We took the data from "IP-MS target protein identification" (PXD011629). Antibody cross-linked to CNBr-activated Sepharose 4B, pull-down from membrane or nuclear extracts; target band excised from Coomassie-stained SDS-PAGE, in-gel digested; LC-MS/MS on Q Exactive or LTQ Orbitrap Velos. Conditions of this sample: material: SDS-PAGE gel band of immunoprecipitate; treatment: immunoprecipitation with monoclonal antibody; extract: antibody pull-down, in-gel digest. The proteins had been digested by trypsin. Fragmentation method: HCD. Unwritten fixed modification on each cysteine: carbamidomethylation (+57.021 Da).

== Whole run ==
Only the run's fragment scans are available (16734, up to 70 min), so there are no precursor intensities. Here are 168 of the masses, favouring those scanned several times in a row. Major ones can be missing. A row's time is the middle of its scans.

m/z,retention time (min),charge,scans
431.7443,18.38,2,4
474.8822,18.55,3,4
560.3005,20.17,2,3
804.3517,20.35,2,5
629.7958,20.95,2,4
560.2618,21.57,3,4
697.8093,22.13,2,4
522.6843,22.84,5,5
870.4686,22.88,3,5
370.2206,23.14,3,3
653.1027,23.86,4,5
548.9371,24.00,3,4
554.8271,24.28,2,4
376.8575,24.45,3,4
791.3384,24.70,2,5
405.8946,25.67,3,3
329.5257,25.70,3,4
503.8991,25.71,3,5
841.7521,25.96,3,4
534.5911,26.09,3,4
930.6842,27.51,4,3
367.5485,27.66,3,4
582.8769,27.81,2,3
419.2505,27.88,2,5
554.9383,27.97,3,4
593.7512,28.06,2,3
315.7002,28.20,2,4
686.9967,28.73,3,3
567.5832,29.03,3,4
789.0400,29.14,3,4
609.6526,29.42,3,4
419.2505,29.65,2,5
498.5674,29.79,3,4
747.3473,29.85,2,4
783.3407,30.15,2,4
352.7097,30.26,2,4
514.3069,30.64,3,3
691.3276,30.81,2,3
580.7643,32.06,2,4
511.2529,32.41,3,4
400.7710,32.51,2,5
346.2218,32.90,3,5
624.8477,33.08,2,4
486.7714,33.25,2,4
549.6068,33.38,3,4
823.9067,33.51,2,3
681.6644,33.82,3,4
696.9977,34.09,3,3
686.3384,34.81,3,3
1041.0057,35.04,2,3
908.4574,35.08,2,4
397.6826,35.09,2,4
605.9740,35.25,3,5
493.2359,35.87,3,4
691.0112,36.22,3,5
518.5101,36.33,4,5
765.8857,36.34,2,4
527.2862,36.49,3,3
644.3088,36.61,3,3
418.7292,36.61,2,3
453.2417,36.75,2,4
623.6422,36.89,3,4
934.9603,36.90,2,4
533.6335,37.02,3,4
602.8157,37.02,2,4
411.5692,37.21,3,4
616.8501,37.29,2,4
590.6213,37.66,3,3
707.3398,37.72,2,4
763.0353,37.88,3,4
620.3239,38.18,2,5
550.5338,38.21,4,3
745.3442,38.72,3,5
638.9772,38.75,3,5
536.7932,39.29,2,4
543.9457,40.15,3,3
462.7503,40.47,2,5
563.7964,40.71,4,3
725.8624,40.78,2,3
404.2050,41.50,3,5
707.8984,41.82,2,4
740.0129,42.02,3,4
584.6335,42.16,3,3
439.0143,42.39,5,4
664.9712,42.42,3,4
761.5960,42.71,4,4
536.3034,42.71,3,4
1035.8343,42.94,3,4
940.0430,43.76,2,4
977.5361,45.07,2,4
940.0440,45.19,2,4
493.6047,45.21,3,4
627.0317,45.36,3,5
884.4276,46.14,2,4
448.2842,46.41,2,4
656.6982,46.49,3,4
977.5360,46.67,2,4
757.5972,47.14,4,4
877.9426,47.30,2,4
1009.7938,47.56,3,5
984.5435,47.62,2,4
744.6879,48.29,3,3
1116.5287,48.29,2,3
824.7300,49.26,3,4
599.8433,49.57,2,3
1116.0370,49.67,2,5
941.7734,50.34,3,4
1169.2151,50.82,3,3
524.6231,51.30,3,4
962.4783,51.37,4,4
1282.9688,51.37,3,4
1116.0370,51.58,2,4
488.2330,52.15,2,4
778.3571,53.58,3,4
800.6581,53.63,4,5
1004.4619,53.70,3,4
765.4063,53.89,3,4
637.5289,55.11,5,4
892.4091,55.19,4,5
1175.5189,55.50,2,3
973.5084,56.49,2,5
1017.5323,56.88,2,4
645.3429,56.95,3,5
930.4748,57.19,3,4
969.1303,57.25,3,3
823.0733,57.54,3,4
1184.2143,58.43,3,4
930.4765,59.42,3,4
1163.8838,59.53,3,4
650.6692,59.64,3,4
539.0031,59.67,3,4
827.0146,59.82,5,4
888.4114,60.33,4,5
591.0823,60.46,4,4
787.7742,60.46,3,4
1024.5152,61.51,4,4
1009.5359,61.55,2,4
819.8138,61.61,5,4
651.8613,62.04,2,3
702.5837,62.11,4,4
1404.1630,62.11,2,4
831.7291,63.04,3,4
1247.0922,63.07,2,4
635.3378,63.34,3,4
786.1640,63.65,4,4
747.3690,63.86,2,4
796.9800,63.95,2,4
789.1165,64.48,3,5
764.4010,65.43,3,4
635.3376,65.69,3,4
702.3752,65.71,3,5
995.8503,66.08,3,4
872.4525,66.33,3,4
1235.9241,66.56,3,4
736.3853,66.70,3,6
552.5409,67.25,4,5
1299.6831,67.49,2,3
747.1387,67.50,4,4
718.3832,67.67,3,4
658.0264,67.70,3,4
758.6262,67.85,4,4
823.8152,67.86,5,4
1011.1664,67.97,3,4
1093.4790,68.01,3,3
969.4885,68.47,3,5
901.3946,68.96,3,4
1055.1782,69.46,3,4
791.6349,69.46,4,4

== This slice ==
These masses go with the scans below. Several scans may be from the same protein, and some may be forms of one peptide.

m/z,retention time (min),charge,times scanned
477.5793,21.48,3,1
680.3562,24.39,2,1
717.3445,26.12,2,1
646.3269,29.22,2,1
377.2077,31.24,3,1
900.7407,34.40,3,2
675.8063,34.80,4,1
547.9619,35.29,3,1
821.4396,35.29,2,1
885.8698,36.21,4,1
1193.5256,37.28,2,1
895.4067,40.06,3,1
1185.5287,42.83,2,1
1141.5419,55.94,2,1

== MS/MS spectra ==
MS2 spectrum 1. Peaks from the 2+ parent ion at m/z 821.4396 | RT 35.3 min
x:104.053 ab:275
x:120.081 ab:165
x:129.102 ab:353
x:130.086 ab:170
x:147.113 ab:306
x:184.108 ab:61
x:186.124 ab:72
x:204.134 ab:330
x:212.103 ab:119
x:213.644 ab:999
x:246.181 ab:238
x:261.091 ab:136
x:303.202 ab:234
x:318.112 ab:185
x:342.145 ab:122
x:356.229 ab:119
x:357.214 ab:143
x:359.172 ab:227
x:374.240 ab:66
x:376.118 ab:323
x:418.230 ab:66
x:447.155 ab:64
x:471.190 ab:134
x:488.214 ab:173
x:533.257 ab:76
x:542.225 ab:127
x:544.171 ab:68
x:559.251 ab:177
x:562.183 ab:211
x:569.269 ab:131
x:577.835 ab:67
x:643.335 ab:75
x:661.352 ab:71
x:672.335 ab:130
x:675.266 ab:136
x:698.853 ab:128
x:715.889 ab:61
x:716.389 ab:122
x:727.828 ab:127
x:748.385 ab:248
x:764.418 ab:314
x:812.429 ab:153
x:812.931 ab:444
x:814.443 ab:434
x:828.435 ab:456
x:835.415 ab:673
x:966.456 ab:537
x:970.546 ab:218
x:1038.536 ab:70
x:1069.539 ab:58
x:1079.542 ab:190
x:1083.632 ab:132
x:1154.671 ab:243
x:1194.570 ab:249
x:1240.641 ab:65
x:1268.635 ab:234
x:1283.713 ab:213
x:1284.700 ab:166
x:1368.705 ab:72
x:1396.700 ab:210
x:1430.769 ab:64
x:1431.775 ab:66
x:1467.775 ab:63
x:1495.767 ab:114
Assignments: 147.11 = y1 | 246.18 = y2 | 374.24 = y3 | 814.44 = y8 | 970.55 = y9 | 1083.63 = y10 | 1154.67 = y11 | 577.84 = y11++ | 1283.71 = y12 | 1430.77 = y13 | 715.89 = y13++ | 764.42 = y14++ | 212.10 = b2 | 359.17 = b3 | 488.21 = b4 | 559.25 = b5 | 672.34 = b6 | 828.44 = b7 | 1069.54 = b10 | 1268.64 = b12 | 1396.70 = b13 | 698.85 = b13++ | 1495.77 = b14 | 748.39 = b14++ | 129.10 = y1-H2O | 130.09 = y1-NH3 | 356.23 = y3-H2O | 357.21 = y3-NH3 | 643.34 = y6-NH3 | 342.15 = b3-NH3 | 471.19 = b4-NH3 | 542.23 = b5-NH3 | 184.11 = a2 | 1240.64 = a12 | 1368.71 = a13 | 1467.78 = a14 | 812.43 = p-H2O++ | 812.93 = p-NH3++ | 569.27 = internal PGSAQQ | 120.08 = Imm-F | 1431.78 = y13 13C
Hits:
- NPFEAIRPGSAQQVK, 99%
From: Claspin (CLSPN, Q9HAW4, Homo sapiens)
Probably mixed in: ADMEDLMSSKDDVGK (2+), giving 204.13 = y2 | 303.20 = y3 | 318.11 = b3 | 418.23 = y4 | 447.16 = b4 | 533.26 = y5 | 562.18 = b5 | 661.35 = y6 | 675.27 = b6 | 835.42 = y8 | 966.46 = y9 | 1079.54 = y10 | 1194.57 = y11

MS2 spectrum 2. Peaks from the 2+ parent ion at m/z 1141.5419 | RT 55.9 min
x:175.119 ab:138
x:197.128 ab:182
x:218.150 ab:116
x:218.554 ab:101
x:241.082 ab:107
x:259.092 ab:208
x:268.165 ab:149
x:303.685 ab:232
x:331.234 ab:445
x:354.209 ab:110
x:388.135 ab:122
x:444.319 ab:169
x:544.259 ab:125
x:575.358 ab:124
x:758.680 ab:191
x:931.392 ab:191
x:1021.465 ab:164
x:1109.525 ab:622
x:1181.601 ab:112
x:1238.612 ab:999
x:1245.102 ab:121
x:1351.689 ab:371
Assignments: 218.15 = y2 | 331.23 = y3 | 444.32 = y4 | 575.36 = y5 | 1181.60 = y10 | 1238.61 = y11 | 1351.69 = y12 | 544.26 = b5 | 931.39 = b8 | 197.13 = b2-H2O | 268.17 = b3-H2O | 241.08 = internal EE-H2O | 259.09 = internal EE | 388.14 = internal EEE
Hits:
- ITAEEEEEIGEDSQFMILAK, 90%
From: Claspin (CLSPN, Q9HAW4, Homo sapiens)

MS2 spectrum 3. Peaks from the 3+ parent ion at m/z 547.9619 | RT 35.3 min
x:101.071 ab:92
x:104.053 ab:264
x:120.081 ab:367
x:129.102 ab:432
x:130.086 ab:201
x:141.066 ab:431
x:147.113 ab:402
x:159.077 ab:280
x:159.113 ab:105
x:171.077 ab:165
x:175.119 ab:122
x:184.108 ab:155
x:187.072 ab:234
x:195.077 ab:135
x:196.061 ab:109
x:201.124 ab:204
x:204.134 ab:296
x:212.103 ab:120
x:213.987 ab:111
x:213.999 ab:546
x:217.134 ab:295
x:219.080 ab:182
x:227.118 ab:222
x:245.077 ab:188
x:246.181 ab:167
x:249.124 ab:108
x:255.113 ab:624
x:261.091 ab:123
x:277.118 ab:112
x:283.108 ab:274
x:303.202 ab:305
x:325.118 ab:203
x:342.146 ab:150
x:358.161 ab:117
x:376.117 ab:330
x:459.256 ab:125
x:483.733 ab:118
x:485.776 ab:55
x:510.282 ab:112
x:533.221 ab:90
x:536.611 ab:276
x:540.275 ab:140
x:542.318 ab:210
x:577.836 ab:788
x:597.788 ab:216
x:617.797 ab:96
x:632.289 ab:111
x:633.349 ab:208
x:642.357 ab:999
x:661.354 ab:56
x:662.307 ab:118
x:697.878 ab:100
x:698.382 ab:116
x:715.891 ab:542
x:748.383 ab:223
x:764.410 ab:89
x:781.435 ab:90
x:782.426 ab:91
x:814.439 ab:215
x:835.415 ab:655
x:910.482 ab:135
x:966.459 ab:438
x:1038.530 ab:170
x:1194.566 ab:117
Same neutral mass as scan 1, at another charge and at about the same time. Shared peaks include that scan's b2, b14++, y1, y2, y8, y11++, y13++ and y14++.
Assignments: 147.11 = y1 | 246.18 = y2 | 814.44 = y8 | 485.78 = y9++ | 542.32 = y10++ | 577.84 = y11++ | 642.36 = y12++ | 715.89 = y13++ | 764.41 = y14++ | 212.10 = b2 | 748.38 = b14++ | 129.10 = y1-H2O | 130.09 = y1-NH3 | 633.35 = y12-H2O++ | 195.08 = b2-NH3 | 342.15 = b3-NH3 | 184.11 = a2 | 101.07 = Imm-Q | 120.08 = Imm-F
Hits:
- NPFEAIRPGSAQQVK, 99%
From: Claspin (CLSPN, Q9HAW4, Homo sapiens)
Probably mixed in: ADMEDLMSSKDDVGK (3+), giving 187.07 = b2 | 204.13 = y2 | 303.20 = y3 | 661.35 = y6 | 835.42 = y8 | 966.46 = y9 | 1194.57 = y11

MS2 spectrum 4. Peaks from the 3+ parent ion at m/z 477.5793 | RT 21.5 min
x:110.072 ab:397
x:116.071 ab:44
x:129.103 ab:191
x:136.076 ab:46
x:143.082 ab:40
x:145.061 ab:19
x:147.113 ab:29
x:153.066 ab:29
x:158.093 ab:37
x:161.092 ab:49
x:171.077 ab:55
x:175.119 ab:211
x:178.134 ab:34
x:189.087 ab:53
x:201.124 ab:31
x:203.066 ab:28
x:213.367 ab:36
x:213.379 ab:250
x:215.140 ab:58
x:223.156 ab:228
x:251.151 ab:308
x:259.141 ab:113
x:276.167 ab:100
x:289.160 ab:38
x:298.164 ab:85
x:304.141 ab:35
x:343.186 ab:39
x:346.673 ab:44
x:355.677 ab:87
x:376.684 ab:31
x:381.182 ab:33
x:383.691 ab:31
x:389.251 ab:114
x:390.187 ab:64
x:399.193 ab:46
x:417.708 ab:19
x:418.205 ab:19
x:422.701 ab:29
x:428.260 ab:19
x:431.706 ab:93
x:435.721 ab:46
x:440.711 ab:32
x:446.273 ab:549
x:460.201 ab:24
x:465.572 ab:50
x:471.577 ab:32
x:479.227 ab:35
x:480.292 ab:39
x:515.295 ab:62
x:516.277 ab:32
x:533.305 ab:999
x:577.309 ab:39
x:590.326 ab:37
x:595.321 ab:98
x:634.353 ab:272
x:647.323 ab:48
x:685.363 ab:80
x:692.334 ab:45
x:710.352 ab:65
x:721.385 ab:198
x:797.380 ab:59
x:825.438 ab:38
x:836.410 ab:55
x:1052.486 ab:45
Assignments: 175.12 = y1 | 276.17 = y2 | 389.25 = y3 | 446.27 = y4 | 533.31 = y5 | 634.35 = y6 | 721.39 = y7 | 836.41 = y8 | 1052.49 = y10 | 251.15 = b2 | 480.29 = b4 | 595.32 = b5 | 298.16 = b5++ | 710.35 = b6 | 355.68 = b6++ | 797.38 = b7 | 399.19 = b7++ | 158.09 = y1-NH3 | 259.14 = y2-NH3 | 428.26 = y4-H2O | 515.30 = y5-H2O | 516.28 = y5-NH3 | 577.31 = b5-H2O | 289.16 = b5-H2O++ | 692.33 = b6-H2O | 346.67 = b6-H2O++ | 390.19 = b7-H2O++ | 440.71 = b8-H2O++ | 223.16 = a2 | 471.58 = p-H2O+++ | 145.06 = internal SG | 161.09 = internal ST-CO | 171.08 = internal ST-H2O | 189.09 = internal ST | 203.07 = internal DS | 215.14 = internal LT | 460.20 = internal KTDD | 110.07 = Imm-H
Hits:
- HLKTDDSTSGLTR, 99%
From: Claspin (CLSPN, Q9HAW4, Homo sapiens)

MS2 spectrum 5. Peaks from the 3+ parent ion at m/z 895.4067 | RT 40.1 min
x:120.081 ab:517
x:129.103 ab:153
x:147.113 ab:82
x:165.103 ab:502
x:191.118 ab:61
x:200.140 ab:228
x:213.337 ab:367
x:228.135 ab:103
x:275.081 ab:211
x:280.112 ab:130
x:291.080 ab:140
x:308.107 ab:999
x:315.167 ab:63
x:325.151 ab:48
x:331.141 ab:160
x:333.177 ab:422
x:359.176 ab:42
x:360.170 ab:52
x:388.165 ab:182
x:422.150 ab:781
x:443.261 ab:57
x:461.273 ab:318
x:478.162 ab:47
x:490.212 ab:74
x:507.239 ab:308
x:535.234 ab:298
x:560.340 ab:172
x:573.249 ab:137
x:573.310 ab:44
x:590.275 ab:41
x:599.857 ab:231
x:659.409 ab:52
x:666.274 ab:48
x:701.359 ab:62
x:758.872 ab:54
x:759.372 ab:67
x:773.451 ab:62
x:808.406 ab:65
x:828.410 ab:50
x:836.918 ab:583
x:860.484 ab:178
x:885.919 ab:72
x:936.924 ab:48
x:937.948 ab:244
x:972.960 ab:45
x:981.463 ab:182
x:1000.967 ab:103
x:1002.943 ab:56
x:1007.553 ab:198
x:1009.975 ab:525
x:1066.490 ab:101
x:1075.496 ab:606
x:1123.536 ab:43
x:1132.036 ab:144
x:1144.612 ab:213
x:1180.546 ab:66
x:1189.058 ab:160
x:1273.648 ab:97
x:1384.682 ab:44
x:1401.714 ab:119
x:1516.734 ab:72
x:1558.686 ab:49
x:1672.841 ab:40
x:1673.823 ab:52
Assignments: 147.11 = y1 | 333.18 = y3 | 461.27 = y4 | 560.34 = y5 | 659.41 = y6 | 773.45 = y7 | 860.48 = y8 | 1007.55 = y9 | 1144.61 = y10 | 1273.65 = y11 | 1401.71 = y12 | 701.36 = y12++ | 1516.73 = y13 | 758.87 = y13++ | 808.41 = y14++ | 1672.84 = y15 | 836.92 = y15++ | 937.95 = y17++ | 981.46 = y18++ | 1009.98 = y19++ | 1075.50 = y20++ | 1132.04 = y21++ | 1189.06 = y22++ | 308.11 = b2 | 422.15 = b3 | 535.23 = b4 | 666.27 = b5 | 129.10 = y1-H2O | 315.17 = y3-H2O | 443.26 = y4-H2O | 1384.68 = y12-NH3 | 828.41 = y15-NH3++ | 885.92 = y16-NH3++ | 972.96 = y18-NH3++ | 1000.97 = y19-H2O++ | 1066.49 = y20-H2O++ | 1180.55 = y22-NH3++ | 280.11 = a2 | 507.24 = a4 | 200.14 = internal NI-CO | 228.14 = internal NI | 275.08 = internal CN | 359.18 = internal NIM | 388.17 = internal CNI | 120.08 = Imm-F | 759.37 = y13++ 13C
Hits:
- FCNIMGSSN(+0.98)GVDQEHFSNVVKGEK, 98%
From: Tropomodulin-3 (TMOD3, Q9NYL9, Homo sapiens)

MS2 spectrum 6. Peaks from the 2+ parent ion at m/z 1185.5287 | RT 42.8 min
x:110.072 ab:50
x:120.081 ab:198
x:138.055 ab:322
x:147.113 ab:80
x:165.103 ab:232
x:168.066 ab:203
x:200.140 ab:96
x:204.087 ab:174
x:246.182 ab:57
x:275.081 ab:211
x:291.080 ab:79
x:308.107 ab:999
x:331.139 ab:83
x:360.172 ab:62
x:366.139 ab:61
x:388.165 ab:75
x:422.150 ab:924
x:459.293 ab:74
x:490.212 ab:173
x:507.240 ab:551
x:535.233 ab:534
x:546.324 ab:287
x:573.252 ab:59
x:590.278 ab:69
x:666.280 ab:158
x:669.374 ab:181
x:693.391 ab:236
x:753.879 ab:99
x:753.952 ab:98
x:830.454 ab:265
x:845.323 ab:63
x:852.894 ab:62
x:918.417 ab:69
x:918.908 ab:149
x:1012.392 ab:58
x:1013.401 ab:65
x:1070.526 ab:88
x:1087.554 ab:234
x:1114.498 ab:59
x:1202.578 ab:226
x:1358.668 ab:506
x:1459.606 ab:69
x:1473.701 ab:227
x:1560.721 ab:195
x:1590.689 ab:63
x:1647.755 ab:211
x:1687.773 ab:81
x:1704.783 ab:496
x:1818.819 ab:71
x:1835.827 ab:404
Against scan 5, this peptide measures about 314.16 Da lighter. Shared peaks include that scan's b2, b3, b4, b5 and y1. Shifted by that mass: scan 5's y5 to 246.18 (y2 here), y7 to 459.29 (y4 here), y8 to 546.32 (y5 here), y9 to 693.39 (y6 here), y10 to 830.45 (y7 here).
Assignments: 147.11 = y1 | 246.18 = y2 | 459.29 = y4 | 546.32 = y5 | 693.39 = y6 | 830.45 = y7 | 1087.55 = y9 | 1202.58 = y10 | 1358.67 = y12 | 1473.70 = y13 | 1560.72 = y14 | 1647.76 = y15 | 1704.78 = y16 | 852.89 = y16++ | 1835.83 = y17 | 918.42 = y17++ | 308.11 = b2 | 422.15 = b3 | 535.23 = b4 | 666.28 = b5 | 1012.39 = b9 | 1013.40 = b18++ | 1070.53 = y9-NH3 | 1687.77 = y16-NH3 | 507.24 = a4 | 275.08 = internal CN | 388.17 = internal CNI | 110.07 = Imm-H | 120.08 = Imm-F
Hits:
- FCNIMGSSN(+0.98)GVDQEHFSNVVK, 99%
From: Tropomodulin-3 (TMOD3, Q9NYL9, Homo sapiens)

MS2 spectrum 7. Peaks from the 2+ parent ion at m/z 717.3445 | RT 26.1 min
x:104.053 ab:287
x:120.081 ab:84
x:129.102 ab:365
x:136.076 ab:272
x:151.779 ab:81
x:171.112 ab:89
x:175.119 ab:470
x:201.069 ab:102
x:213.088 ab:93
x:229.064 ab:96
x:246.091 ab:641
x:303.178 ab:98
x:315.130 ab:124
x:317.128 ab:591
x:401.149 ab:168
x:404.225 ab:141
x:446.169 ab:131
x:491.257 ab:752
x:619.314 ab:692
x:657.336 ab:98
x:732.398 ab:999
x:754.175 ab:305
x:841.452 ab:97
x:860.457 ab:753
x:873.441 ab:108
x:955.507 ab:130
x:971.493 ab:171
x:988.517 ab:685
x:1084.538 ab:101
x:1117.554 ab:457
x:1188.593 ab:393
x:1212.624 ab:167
Assignments: 175.12 = y1 | 303.18 = y2 | 404.23 = y3 | 491.26 = y4 | 619.31 = y5 | 732.40 = y6 | 860.46 = y7 | 988.52 = y8 | 1117.55 = y9 | 1188.59 = y10 | 246.09 = b2 | 317.13 = b3 | 446.17 = b4 | 971.49 = y8-NH3 | 229.06 = b2-NH3 | 315.13 = internal NAE | 104.05 = Imm-M
Hits:
- MNAEQQLQSTQR, 99%
From: TRAF3-interacting JNK-activating modulator (TRAF3IP3, Q9Y228, Homo sapiens)

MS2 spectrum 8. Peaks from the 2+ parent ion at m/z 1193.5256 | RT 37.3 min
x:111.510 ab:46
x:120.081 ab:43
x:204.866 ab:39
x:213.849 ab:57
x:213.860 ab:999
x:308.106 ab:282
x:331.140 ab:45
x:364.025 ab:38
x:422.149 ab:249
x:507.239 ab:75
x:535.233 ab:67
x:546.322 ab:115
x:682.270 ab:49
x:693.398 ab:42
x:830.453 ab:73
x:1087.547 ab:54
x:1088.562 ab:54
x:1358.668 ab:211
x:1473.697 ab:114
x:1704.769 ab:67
Relative to scan 6, the neutral mass is about 15.99 Da heavier. Shared peaks include scan 6's b4, y5, y6, y7, y9, y12, y13 and y16. Moved by the same mass: scan 6's b5 to 682.27.
Assignments: 546.32 = y5 | 693.40 = y6 | 830.45 = y7 | 1087.55 = y9 | 1358.67 = y12 | 1473.70 = y13 | 1704.77 = y16 | 308.11 = b2 | 422.15 = b3 | 535.23 = b4 | 682.27 = b5 | 507.24 = a4 | 120.08 = Imm-F
Hits:
- FCNIM(+15.99)GSSN(+0.98)GVDQEHFSNVVK, 90%
From: Tropomodulin-3 (TMOD3, Q9NYL9, Homo sapiens)

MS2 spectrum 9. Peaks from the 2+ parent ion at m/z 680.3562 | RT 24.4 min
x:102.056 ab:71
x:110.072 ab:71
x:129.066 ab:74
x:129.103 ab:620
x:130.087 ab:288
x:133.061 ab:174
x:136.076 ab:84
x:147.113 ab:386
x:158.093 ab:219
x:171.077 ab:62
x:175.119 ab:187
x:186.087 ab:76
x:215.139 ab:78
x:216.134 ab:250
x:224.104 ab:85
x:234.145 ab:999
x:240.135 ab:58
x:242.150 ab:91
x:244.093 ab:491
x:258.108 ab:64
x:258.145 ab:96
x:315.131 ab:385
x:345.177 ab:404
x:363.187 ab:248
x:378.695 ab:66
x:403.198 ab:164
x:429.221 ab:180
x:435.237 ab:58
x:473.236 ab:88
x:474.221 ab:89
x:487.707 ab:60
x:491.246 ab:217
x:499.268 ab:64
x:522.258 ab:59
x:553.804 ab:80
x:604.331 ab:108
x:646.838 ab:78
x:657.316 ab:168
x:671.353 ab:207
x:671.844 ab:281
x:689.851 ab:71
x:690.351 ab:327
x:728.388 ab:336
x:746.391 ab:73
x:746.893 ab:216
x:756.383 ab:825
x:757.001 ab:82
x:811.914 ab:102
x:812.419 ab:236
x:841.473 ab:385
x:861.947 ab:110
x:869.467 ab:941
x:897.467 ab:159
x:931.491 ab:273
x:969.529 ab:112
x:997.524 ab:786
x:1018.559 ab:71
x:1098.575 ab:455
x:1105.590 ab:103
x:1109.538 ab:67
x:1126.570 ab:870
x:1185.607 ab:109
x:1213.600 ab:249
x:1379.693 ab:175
Assignments: 147.11 = y1 | 234.15 = y2 | 363.19 = y3 | 491.25 = y4 | 604.33 = y5 | 931.49 = y8 | 186.09 = b2 | 429.22 = b4 | 657.32 = b6 | 756.38 = b7 | 378.70 = b7++ | 869.47 = b8 | 435.24 = b8++ | 997.52 = b9 | 499.27 = b9++ | 1126.57 = b10 | 1213.60 = b11 | 129.10 = y1-H2O | 130.09 = y1-NH3 | 216.13 = y2-H2O | 345.18 = y3-H2O | 473.24 = y4-H2O | 474.22 = y4-NH3 | 1109.54 = b10-NH3 | 158.09 = a2 | 728.39 = a7 | 841.47 = a8 | 969.53 = a9 | 1098.58 = a10 | 1185.61 = a11 | 671.35 = p-H2O++ | 671.84 = p-NH3++ | 242.15 = internal IQ | 258.11 = internal QE | 102.06 = Imm-E
Hits:
- NASRPMVIQESK, 99%
From: Claspin (CLSPN, Q9HAW4, Homo sapiens)

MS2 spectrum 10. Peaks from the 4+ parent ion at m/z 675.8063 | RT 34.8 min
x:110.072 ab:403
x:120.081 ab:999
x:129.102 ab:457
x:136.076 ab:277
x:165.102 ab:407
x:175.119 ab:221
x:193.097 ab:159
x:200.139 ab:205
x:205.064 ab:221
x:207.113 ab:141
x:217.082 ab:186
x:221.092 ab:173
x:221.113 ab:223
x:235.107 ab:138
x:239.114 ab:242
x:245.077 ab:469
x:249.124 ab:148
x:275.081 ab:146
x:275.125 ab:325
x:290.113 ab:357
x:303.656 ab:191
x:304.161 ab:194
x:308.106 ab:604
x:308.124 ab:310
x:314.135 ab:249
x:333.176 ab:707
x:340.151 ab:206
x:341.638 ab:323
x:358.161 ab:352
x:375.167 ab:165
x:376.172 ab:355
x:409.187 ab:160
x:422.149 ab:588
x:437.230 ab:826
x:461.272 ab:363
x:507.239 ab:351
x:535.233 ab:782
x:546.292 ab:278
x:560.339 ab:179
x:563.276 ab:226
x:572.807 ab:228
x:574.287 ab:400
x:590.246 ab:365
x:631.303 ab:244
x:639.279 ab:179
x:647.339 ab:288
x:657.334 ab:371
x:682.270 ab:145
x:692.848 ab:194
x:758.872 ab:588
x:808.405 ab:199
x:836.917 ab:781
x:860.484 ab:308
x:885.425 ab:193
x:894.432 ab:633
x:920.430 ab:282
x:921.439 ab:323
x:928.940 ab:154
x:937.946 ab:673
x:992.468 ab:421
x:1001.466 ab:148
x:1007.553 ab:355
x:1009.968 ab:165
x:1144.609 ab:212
Compared with scan 5, the neutral mass is about 16.00 Da heavier. Recurring here: scan 5's y8, y9, y10, y13++, y14++, y15++, y17++ and y19++. Moved by the same mass: scan 5's b5 to 682.27.
Assignments: 333.18 = y3 | 461.27 = y4 | 560.34 = y5 | 860.48 = y8 | 1007.55 = y9 | 1144.61 = y10 | 572.81 = y10++ | 758.87 = y13++ | 808.41 = y14++ | 836.92 = y15++ | 894.43 = y16++ | 937.95 = y17++ | 1009.97 = y19++ | 308.11 = b2 | 422.15 = b3 | 535.23 = b4 | 682.27 = b5 | 129.10 = y1-H2O | 692.85 = y12-NH3++ | 885.43 = y16-H2O++ | 928.94 = y17-H2O++ | 1001.47 = y19-NH3++ | 507.24 = a4 | 205.06 = internal M(+15.99)G | 207.11 = internal FS-CO | 235.11 = internal FS | 275.08 = internal CN | 375.17 = internal NIM(+15.99) | 110.07 = Imm-H | 120.08 = Imm-F
Hits:
- FCNIM(+15.99)GSSN(+0.98)GVDQEHFSNVVKGEK, 99%
From: Tropomodulin-3 (TMOD3, Q9NYL9, Homo sapiens)

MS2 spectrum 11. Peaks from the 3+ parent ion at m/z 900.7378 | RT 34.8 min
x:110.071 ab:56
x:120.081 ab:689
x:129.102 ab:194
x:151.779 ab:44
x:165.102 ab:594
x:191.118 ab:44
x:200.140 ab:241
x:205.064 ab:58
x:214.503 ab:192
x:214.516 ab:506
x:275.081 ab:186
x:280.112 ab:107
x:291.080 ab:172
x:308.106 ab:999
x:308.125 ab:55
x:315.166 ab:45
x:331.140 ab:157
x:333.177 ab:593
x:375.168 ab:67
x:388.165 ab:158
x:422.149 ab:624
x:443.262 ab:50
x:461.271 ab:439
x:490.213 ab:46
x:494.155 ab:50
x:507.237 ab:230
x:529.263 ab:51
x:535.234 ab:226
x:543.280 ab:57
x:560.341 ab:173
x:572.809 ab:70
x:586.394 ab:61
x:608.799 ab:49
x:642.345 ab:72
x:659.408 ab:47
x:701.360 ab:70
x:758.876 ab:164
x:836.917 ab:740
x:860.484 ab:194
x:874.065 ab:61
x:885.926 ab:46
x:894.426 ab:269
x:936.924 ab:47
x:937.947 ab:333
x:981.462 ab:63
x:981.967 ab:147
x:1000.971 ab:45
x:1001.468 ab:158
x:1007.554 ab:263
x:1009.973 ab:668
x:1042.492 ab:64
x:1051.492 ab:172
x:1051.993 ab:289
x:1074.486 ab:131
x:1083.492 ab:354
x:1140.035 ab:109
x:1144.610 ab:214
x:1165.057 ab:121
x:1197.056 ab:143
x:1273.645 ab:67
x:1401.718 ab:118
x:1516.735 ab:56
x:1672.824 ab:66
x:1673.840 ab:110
Same neutral mass as scan 10, at another charge and at about the same time. Recurring here: scan 10's y9, y10, y10++, y13++, y15++, y16++, y17++ and y19++.
Assignments: 333.18 = y3 | 461.27 = y4 | 560.34 = y5 | 659.41 = y6 | 860.48 = y8 | 1007.55 = y9 | 1144.61 = y10 | 572.81 = y10++ | 1273.65 = y11 | 1401.72 = y12 | 701.36 = y12++ | 1516.74 = y13 | 758.88 = y13++ | 1672.82 = y15 | 836.92 = y15++ | 894.43 = y16++ | 937.95 = y17++ | 981.46 = y18++ | 1009.97 = y19++ | 1083.49 = y20++ | 1140.04 = y21++ | 1197.06 = y22++ | 308.11 = b2 | 422.15 = b3 | 535.23 = b4 | 129.10 = y1-H2O | 315.17 = y3-H2O | 443.26 = y4-H2O | 885.93 = y16-NH3++ | 1000.97 = y19-H2O++ | 1001.47 = y19-NH3++ | 1051.49 = y20-CH4SO++ | 1074.49 = y20-H2O++ | 1165.06 = y22-CH4SO++ | 280.11 = a2 | 507.24 = a4 | 205.06 = internal M(+15.99)G | 275.08 = internal CN | 375.17 = internal NIM(+15.99) | 388.17 = internal CNI | 110.07 = Imm-H | 120.08 = Imm-F | 1051.99 = y20-CH4SO++ 13C | 1673.84 = y15 13C
Hits:
- FCNIM(+15.99)GSSN(+0.98)GVDQEHFSNVVKGEK, 99%
From: Tropomodulin-3 (TMOD3, Q9NYL9, Homo sapiens)

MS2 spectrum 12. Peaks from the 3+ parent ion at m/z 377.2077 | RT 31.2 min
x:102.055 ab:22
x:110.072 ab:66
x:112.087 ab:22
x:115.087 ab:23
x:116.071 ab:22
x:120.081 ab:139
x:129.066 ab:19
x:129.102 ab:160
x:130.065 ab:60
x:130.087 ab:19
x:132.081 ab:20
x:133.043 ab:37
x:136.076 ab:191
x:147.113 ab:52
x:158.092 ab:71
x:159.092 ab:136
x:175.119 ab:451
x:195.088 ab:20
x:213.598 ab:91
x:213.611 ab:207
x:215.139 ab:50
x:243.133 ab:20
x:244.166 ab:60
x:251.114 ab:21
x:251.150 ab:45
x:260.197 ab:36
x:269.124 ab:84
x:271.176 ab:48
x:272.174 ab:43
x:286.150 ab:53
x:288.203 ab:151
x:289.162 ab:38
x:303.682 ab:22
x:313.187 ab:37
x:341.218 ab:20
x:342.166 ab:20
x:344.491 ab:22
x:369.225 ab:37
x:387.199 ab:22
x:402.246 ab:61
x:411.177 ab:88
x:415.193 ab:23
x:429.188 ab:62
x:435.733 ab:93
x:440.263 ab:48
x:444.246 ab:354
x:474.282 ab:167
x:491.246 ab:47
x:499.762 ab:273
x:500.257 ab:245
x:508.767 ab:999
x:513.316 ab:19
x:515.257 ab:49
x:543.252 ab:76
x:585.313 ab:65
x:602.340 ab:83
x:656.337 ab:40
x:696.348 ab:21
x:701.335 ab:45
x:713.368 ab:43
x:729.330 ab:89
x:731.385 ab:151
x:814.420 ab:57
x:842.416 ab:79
Assignments: 175.12 = y1 | 288.20 = y2 | 474.28 = y3 | 602.34 = y4 | 731.39 = y5 | 444.25 = y6++ | 508.77 = y7++ | 243.13 = b2 | 656.34 = b5 | 842.42 = b6 | 158.09 = y1-NH3 | 271.18 = y2-NH3 | 585.31 = y4-NH3 | 713.37 = y5-H2O | 435.73 = y6-NH3++ | 499.76 = y7-H2O++ | 500.26 = y7-NH3++ | 215.14 = a2 | 814.42 = a6 | 286.15 = internal ER | 415.19 = internal ERE | 543.25 = internal EREQ | 102.06 = Imm-E | 112.09 = Imm-R-NH3 | 159.09 = Imm-W
Hits:
- IEREQWLR, 95%
From: Claspin (CLSPN, Q9HAW4, Homo sapiens)

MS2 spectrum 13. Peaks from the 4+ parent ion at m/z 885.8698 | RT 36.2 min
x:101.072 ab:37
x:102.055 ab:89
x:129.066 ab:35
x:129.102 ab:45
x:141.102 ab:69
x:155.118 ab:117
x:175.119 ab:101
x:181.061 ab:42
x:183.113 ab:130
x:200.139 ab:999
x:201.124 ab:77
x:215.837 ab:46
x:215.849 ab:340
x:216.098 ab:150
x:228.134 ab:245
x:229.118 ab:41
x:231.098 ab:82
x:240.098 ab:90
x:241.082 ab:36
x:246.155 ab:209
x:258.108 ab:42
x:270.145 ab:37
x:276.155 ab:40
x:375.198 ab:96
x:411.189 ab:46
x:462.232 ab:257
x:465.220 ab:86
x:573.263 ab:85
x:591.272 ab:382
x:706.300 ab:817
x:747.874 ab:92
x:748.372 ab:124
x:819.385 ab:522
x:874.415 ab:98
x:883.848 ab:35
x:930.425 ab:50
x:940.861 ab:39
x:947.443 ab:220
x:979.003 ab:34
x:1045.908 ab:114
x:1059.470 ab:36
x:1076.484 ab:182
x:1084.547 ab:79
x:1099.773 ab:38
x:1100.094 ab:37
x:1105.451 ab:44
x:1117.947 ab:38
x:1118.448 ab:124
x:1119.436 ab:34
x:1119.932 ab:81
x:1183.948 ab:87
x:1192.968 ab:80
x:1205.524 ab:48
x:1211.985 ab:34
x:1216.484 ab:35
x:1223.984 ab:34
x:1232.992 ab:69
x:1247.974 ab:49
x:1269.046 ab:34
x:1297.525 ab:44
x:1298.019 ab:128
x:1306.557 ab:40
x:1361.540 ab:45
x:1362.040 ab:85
Assignments: 175.12 = y1 | 246.16 = y2 | 375.20 = y3 | 462.23 = y4 | 591.27 = y5 | 706.30 = y6 | 819.39 = y7 | 947.44 = y8 | 1076.48 = y9 | 1205.52 = y10 | 228.13 = b2 | 1117.95 = b19++ | 1232.99 = b21++ | 1297.53 = b22++ | 1361.54 = b23++ | 573.26 = y5-H2O | 930.43 = y8-NH3 | 465.22 = y8-H2O++ | 1223.98 = b21-H2O++ | 200.14 = a2 | 201.12 = internal ID-CO | 216.10 = internal SQ | 229.12 = internal ID | 231.10 = internal TE | 240.10 = internal EQ-H2O | 258.11 = internal EQ | 101.07 = Imm-Q | 102.06 = Imm-E | 1298.02 = b22++ 13C | 1362.04 = b23++ 13C
Hits:
- NIDDASQM(+15.99)DLFHRDSDDDQTEEQLDESEAR, 90%
From: Claspin (CLSPN, Q9HAW4, Homo sapiens)

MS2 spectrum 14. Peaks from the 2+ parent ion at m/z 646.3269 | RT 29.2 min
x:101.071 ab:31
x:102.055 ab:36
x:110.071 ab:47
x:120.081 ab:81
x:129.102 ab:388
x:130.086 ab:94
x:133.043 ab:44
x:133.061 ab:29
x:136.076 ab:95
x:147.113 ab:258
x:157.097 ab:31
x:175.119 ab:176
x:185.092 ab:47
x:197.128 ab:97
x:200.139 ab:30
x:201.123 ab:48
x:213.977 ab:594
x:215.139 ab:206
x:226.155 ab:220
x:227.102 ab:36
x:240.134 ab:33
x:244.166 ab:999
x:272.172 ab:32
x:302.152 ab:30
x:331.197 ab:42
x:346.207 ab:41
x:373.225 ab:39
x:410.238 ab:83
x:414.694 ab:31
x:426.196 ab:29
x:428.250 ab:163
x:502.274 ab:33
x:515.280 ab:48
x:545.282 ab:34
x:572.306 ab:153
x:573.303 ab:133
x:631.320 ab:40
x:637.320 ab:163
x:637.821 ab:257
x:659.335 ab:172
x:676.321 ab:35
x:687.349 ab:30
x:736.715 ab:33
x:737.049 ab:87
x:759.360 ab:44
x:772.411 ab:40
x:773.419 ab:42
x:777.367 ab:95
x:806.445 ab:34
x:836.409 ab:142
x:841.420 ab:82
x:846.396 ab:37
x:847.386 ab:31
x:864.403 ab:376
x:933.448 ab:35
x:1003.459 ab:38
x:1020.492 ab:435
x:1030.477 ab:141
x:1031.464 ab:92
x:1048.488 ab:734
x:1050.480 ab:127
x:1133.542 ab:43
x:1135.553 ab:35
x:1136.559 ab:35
Assignments: 147.11 = y1 | 244.17 = y2 | 331.20 = y3 | 428.25 = y4 | 515.28 = y5 | 1135.55 = y11 | 545.28 = b5 | 676.32 = b6 | 777.37 = b7 | 864.40 = b8 | 1048.49 = b10 | 129.10 = y1-H2O | 130.09 = y1-NH3 | 226.16 = y2-H2O | 410.24 = y4-H2O | 759.36 = b7-H2O | 846.40 = b8-H2O | 1030.48 = b10-H2O | 1031.46 = b10-NH3 | 836.41 = a8 | 1020.49 = a10 | 637.32 = p-H2O++ | 157.10 = internal PS-CO | 185.09 = internal PS | 120.08 = Imm-F | 1136.56 = y11 13C
Hits:
- RGPSFMTSPSPK, 99%
From: Claspin (CLSPN, Q9HAW4, Homo sapiens)

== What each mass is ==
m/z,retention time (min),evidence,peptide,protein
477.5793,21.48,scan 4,HLKTDDSTSGLTR,CLSPN
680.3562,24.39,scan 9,NASRPMVIQESK,CLSPN
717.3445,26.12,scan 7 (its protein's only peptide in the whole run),MNAEQQLQSTQR,TRAF3IP3 (rests on one peptide)
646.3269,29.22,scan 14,RGPSFMTSPSPK,CLSPN
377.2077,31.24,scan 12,IEREQWLR,CLSPN
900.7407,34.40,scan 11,FCNIM(+15.99)GSSN(+0.98)GVDQEHFSNVVKGEK,TMOD3
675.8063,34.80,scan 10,FCNIM(+15.99)GSSN(+0.98)GVDQEHFSNVVKGEK,TMOD3
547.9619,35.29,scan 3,NPFEAIRPGSAQQVK,CLSPN
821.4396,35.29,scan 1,NPFEAIRPGSAQQVK,CLSPN
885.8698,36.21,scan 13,NIDDASQM(+15.99)DLFHRDSDDDQTEEQLDESEAR,CLSPN
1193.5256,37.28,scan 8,FCNIM(+15.99)GSSN(+0.98)GVDQEHFSNVVK,TMOD3
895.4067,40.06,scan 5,FCNIMGSSN(+0.98)GVDQEHFSNVVKGEK,TMOD3
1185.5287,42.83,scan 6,FCNIMGSSN(+0.98)GVDQEHFSNVVK,TMOD3
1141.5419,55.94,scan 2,ITAEEEEEIGEDSQFMILAK,CLSPN

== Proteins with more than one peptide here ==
- Scans 1, 2, 3, 4, 9, 12, 13 and 14: 7 peptides of Claspin (CLSPN, Q9HAW4, Homo sapiens). These scans cover residues 1142-1171, 1177-1184, 1192-1211, 1221-1232, 1237-1251 and 1307-1331 of its 1339 residues.
- Scans 5, 6, 8, 10 and 11: 2 peptides of Tropomodulin-3 (TMOD3, Q9NYL9, Homo sapiens). These scans cover residues 149-172 of its 352 residues.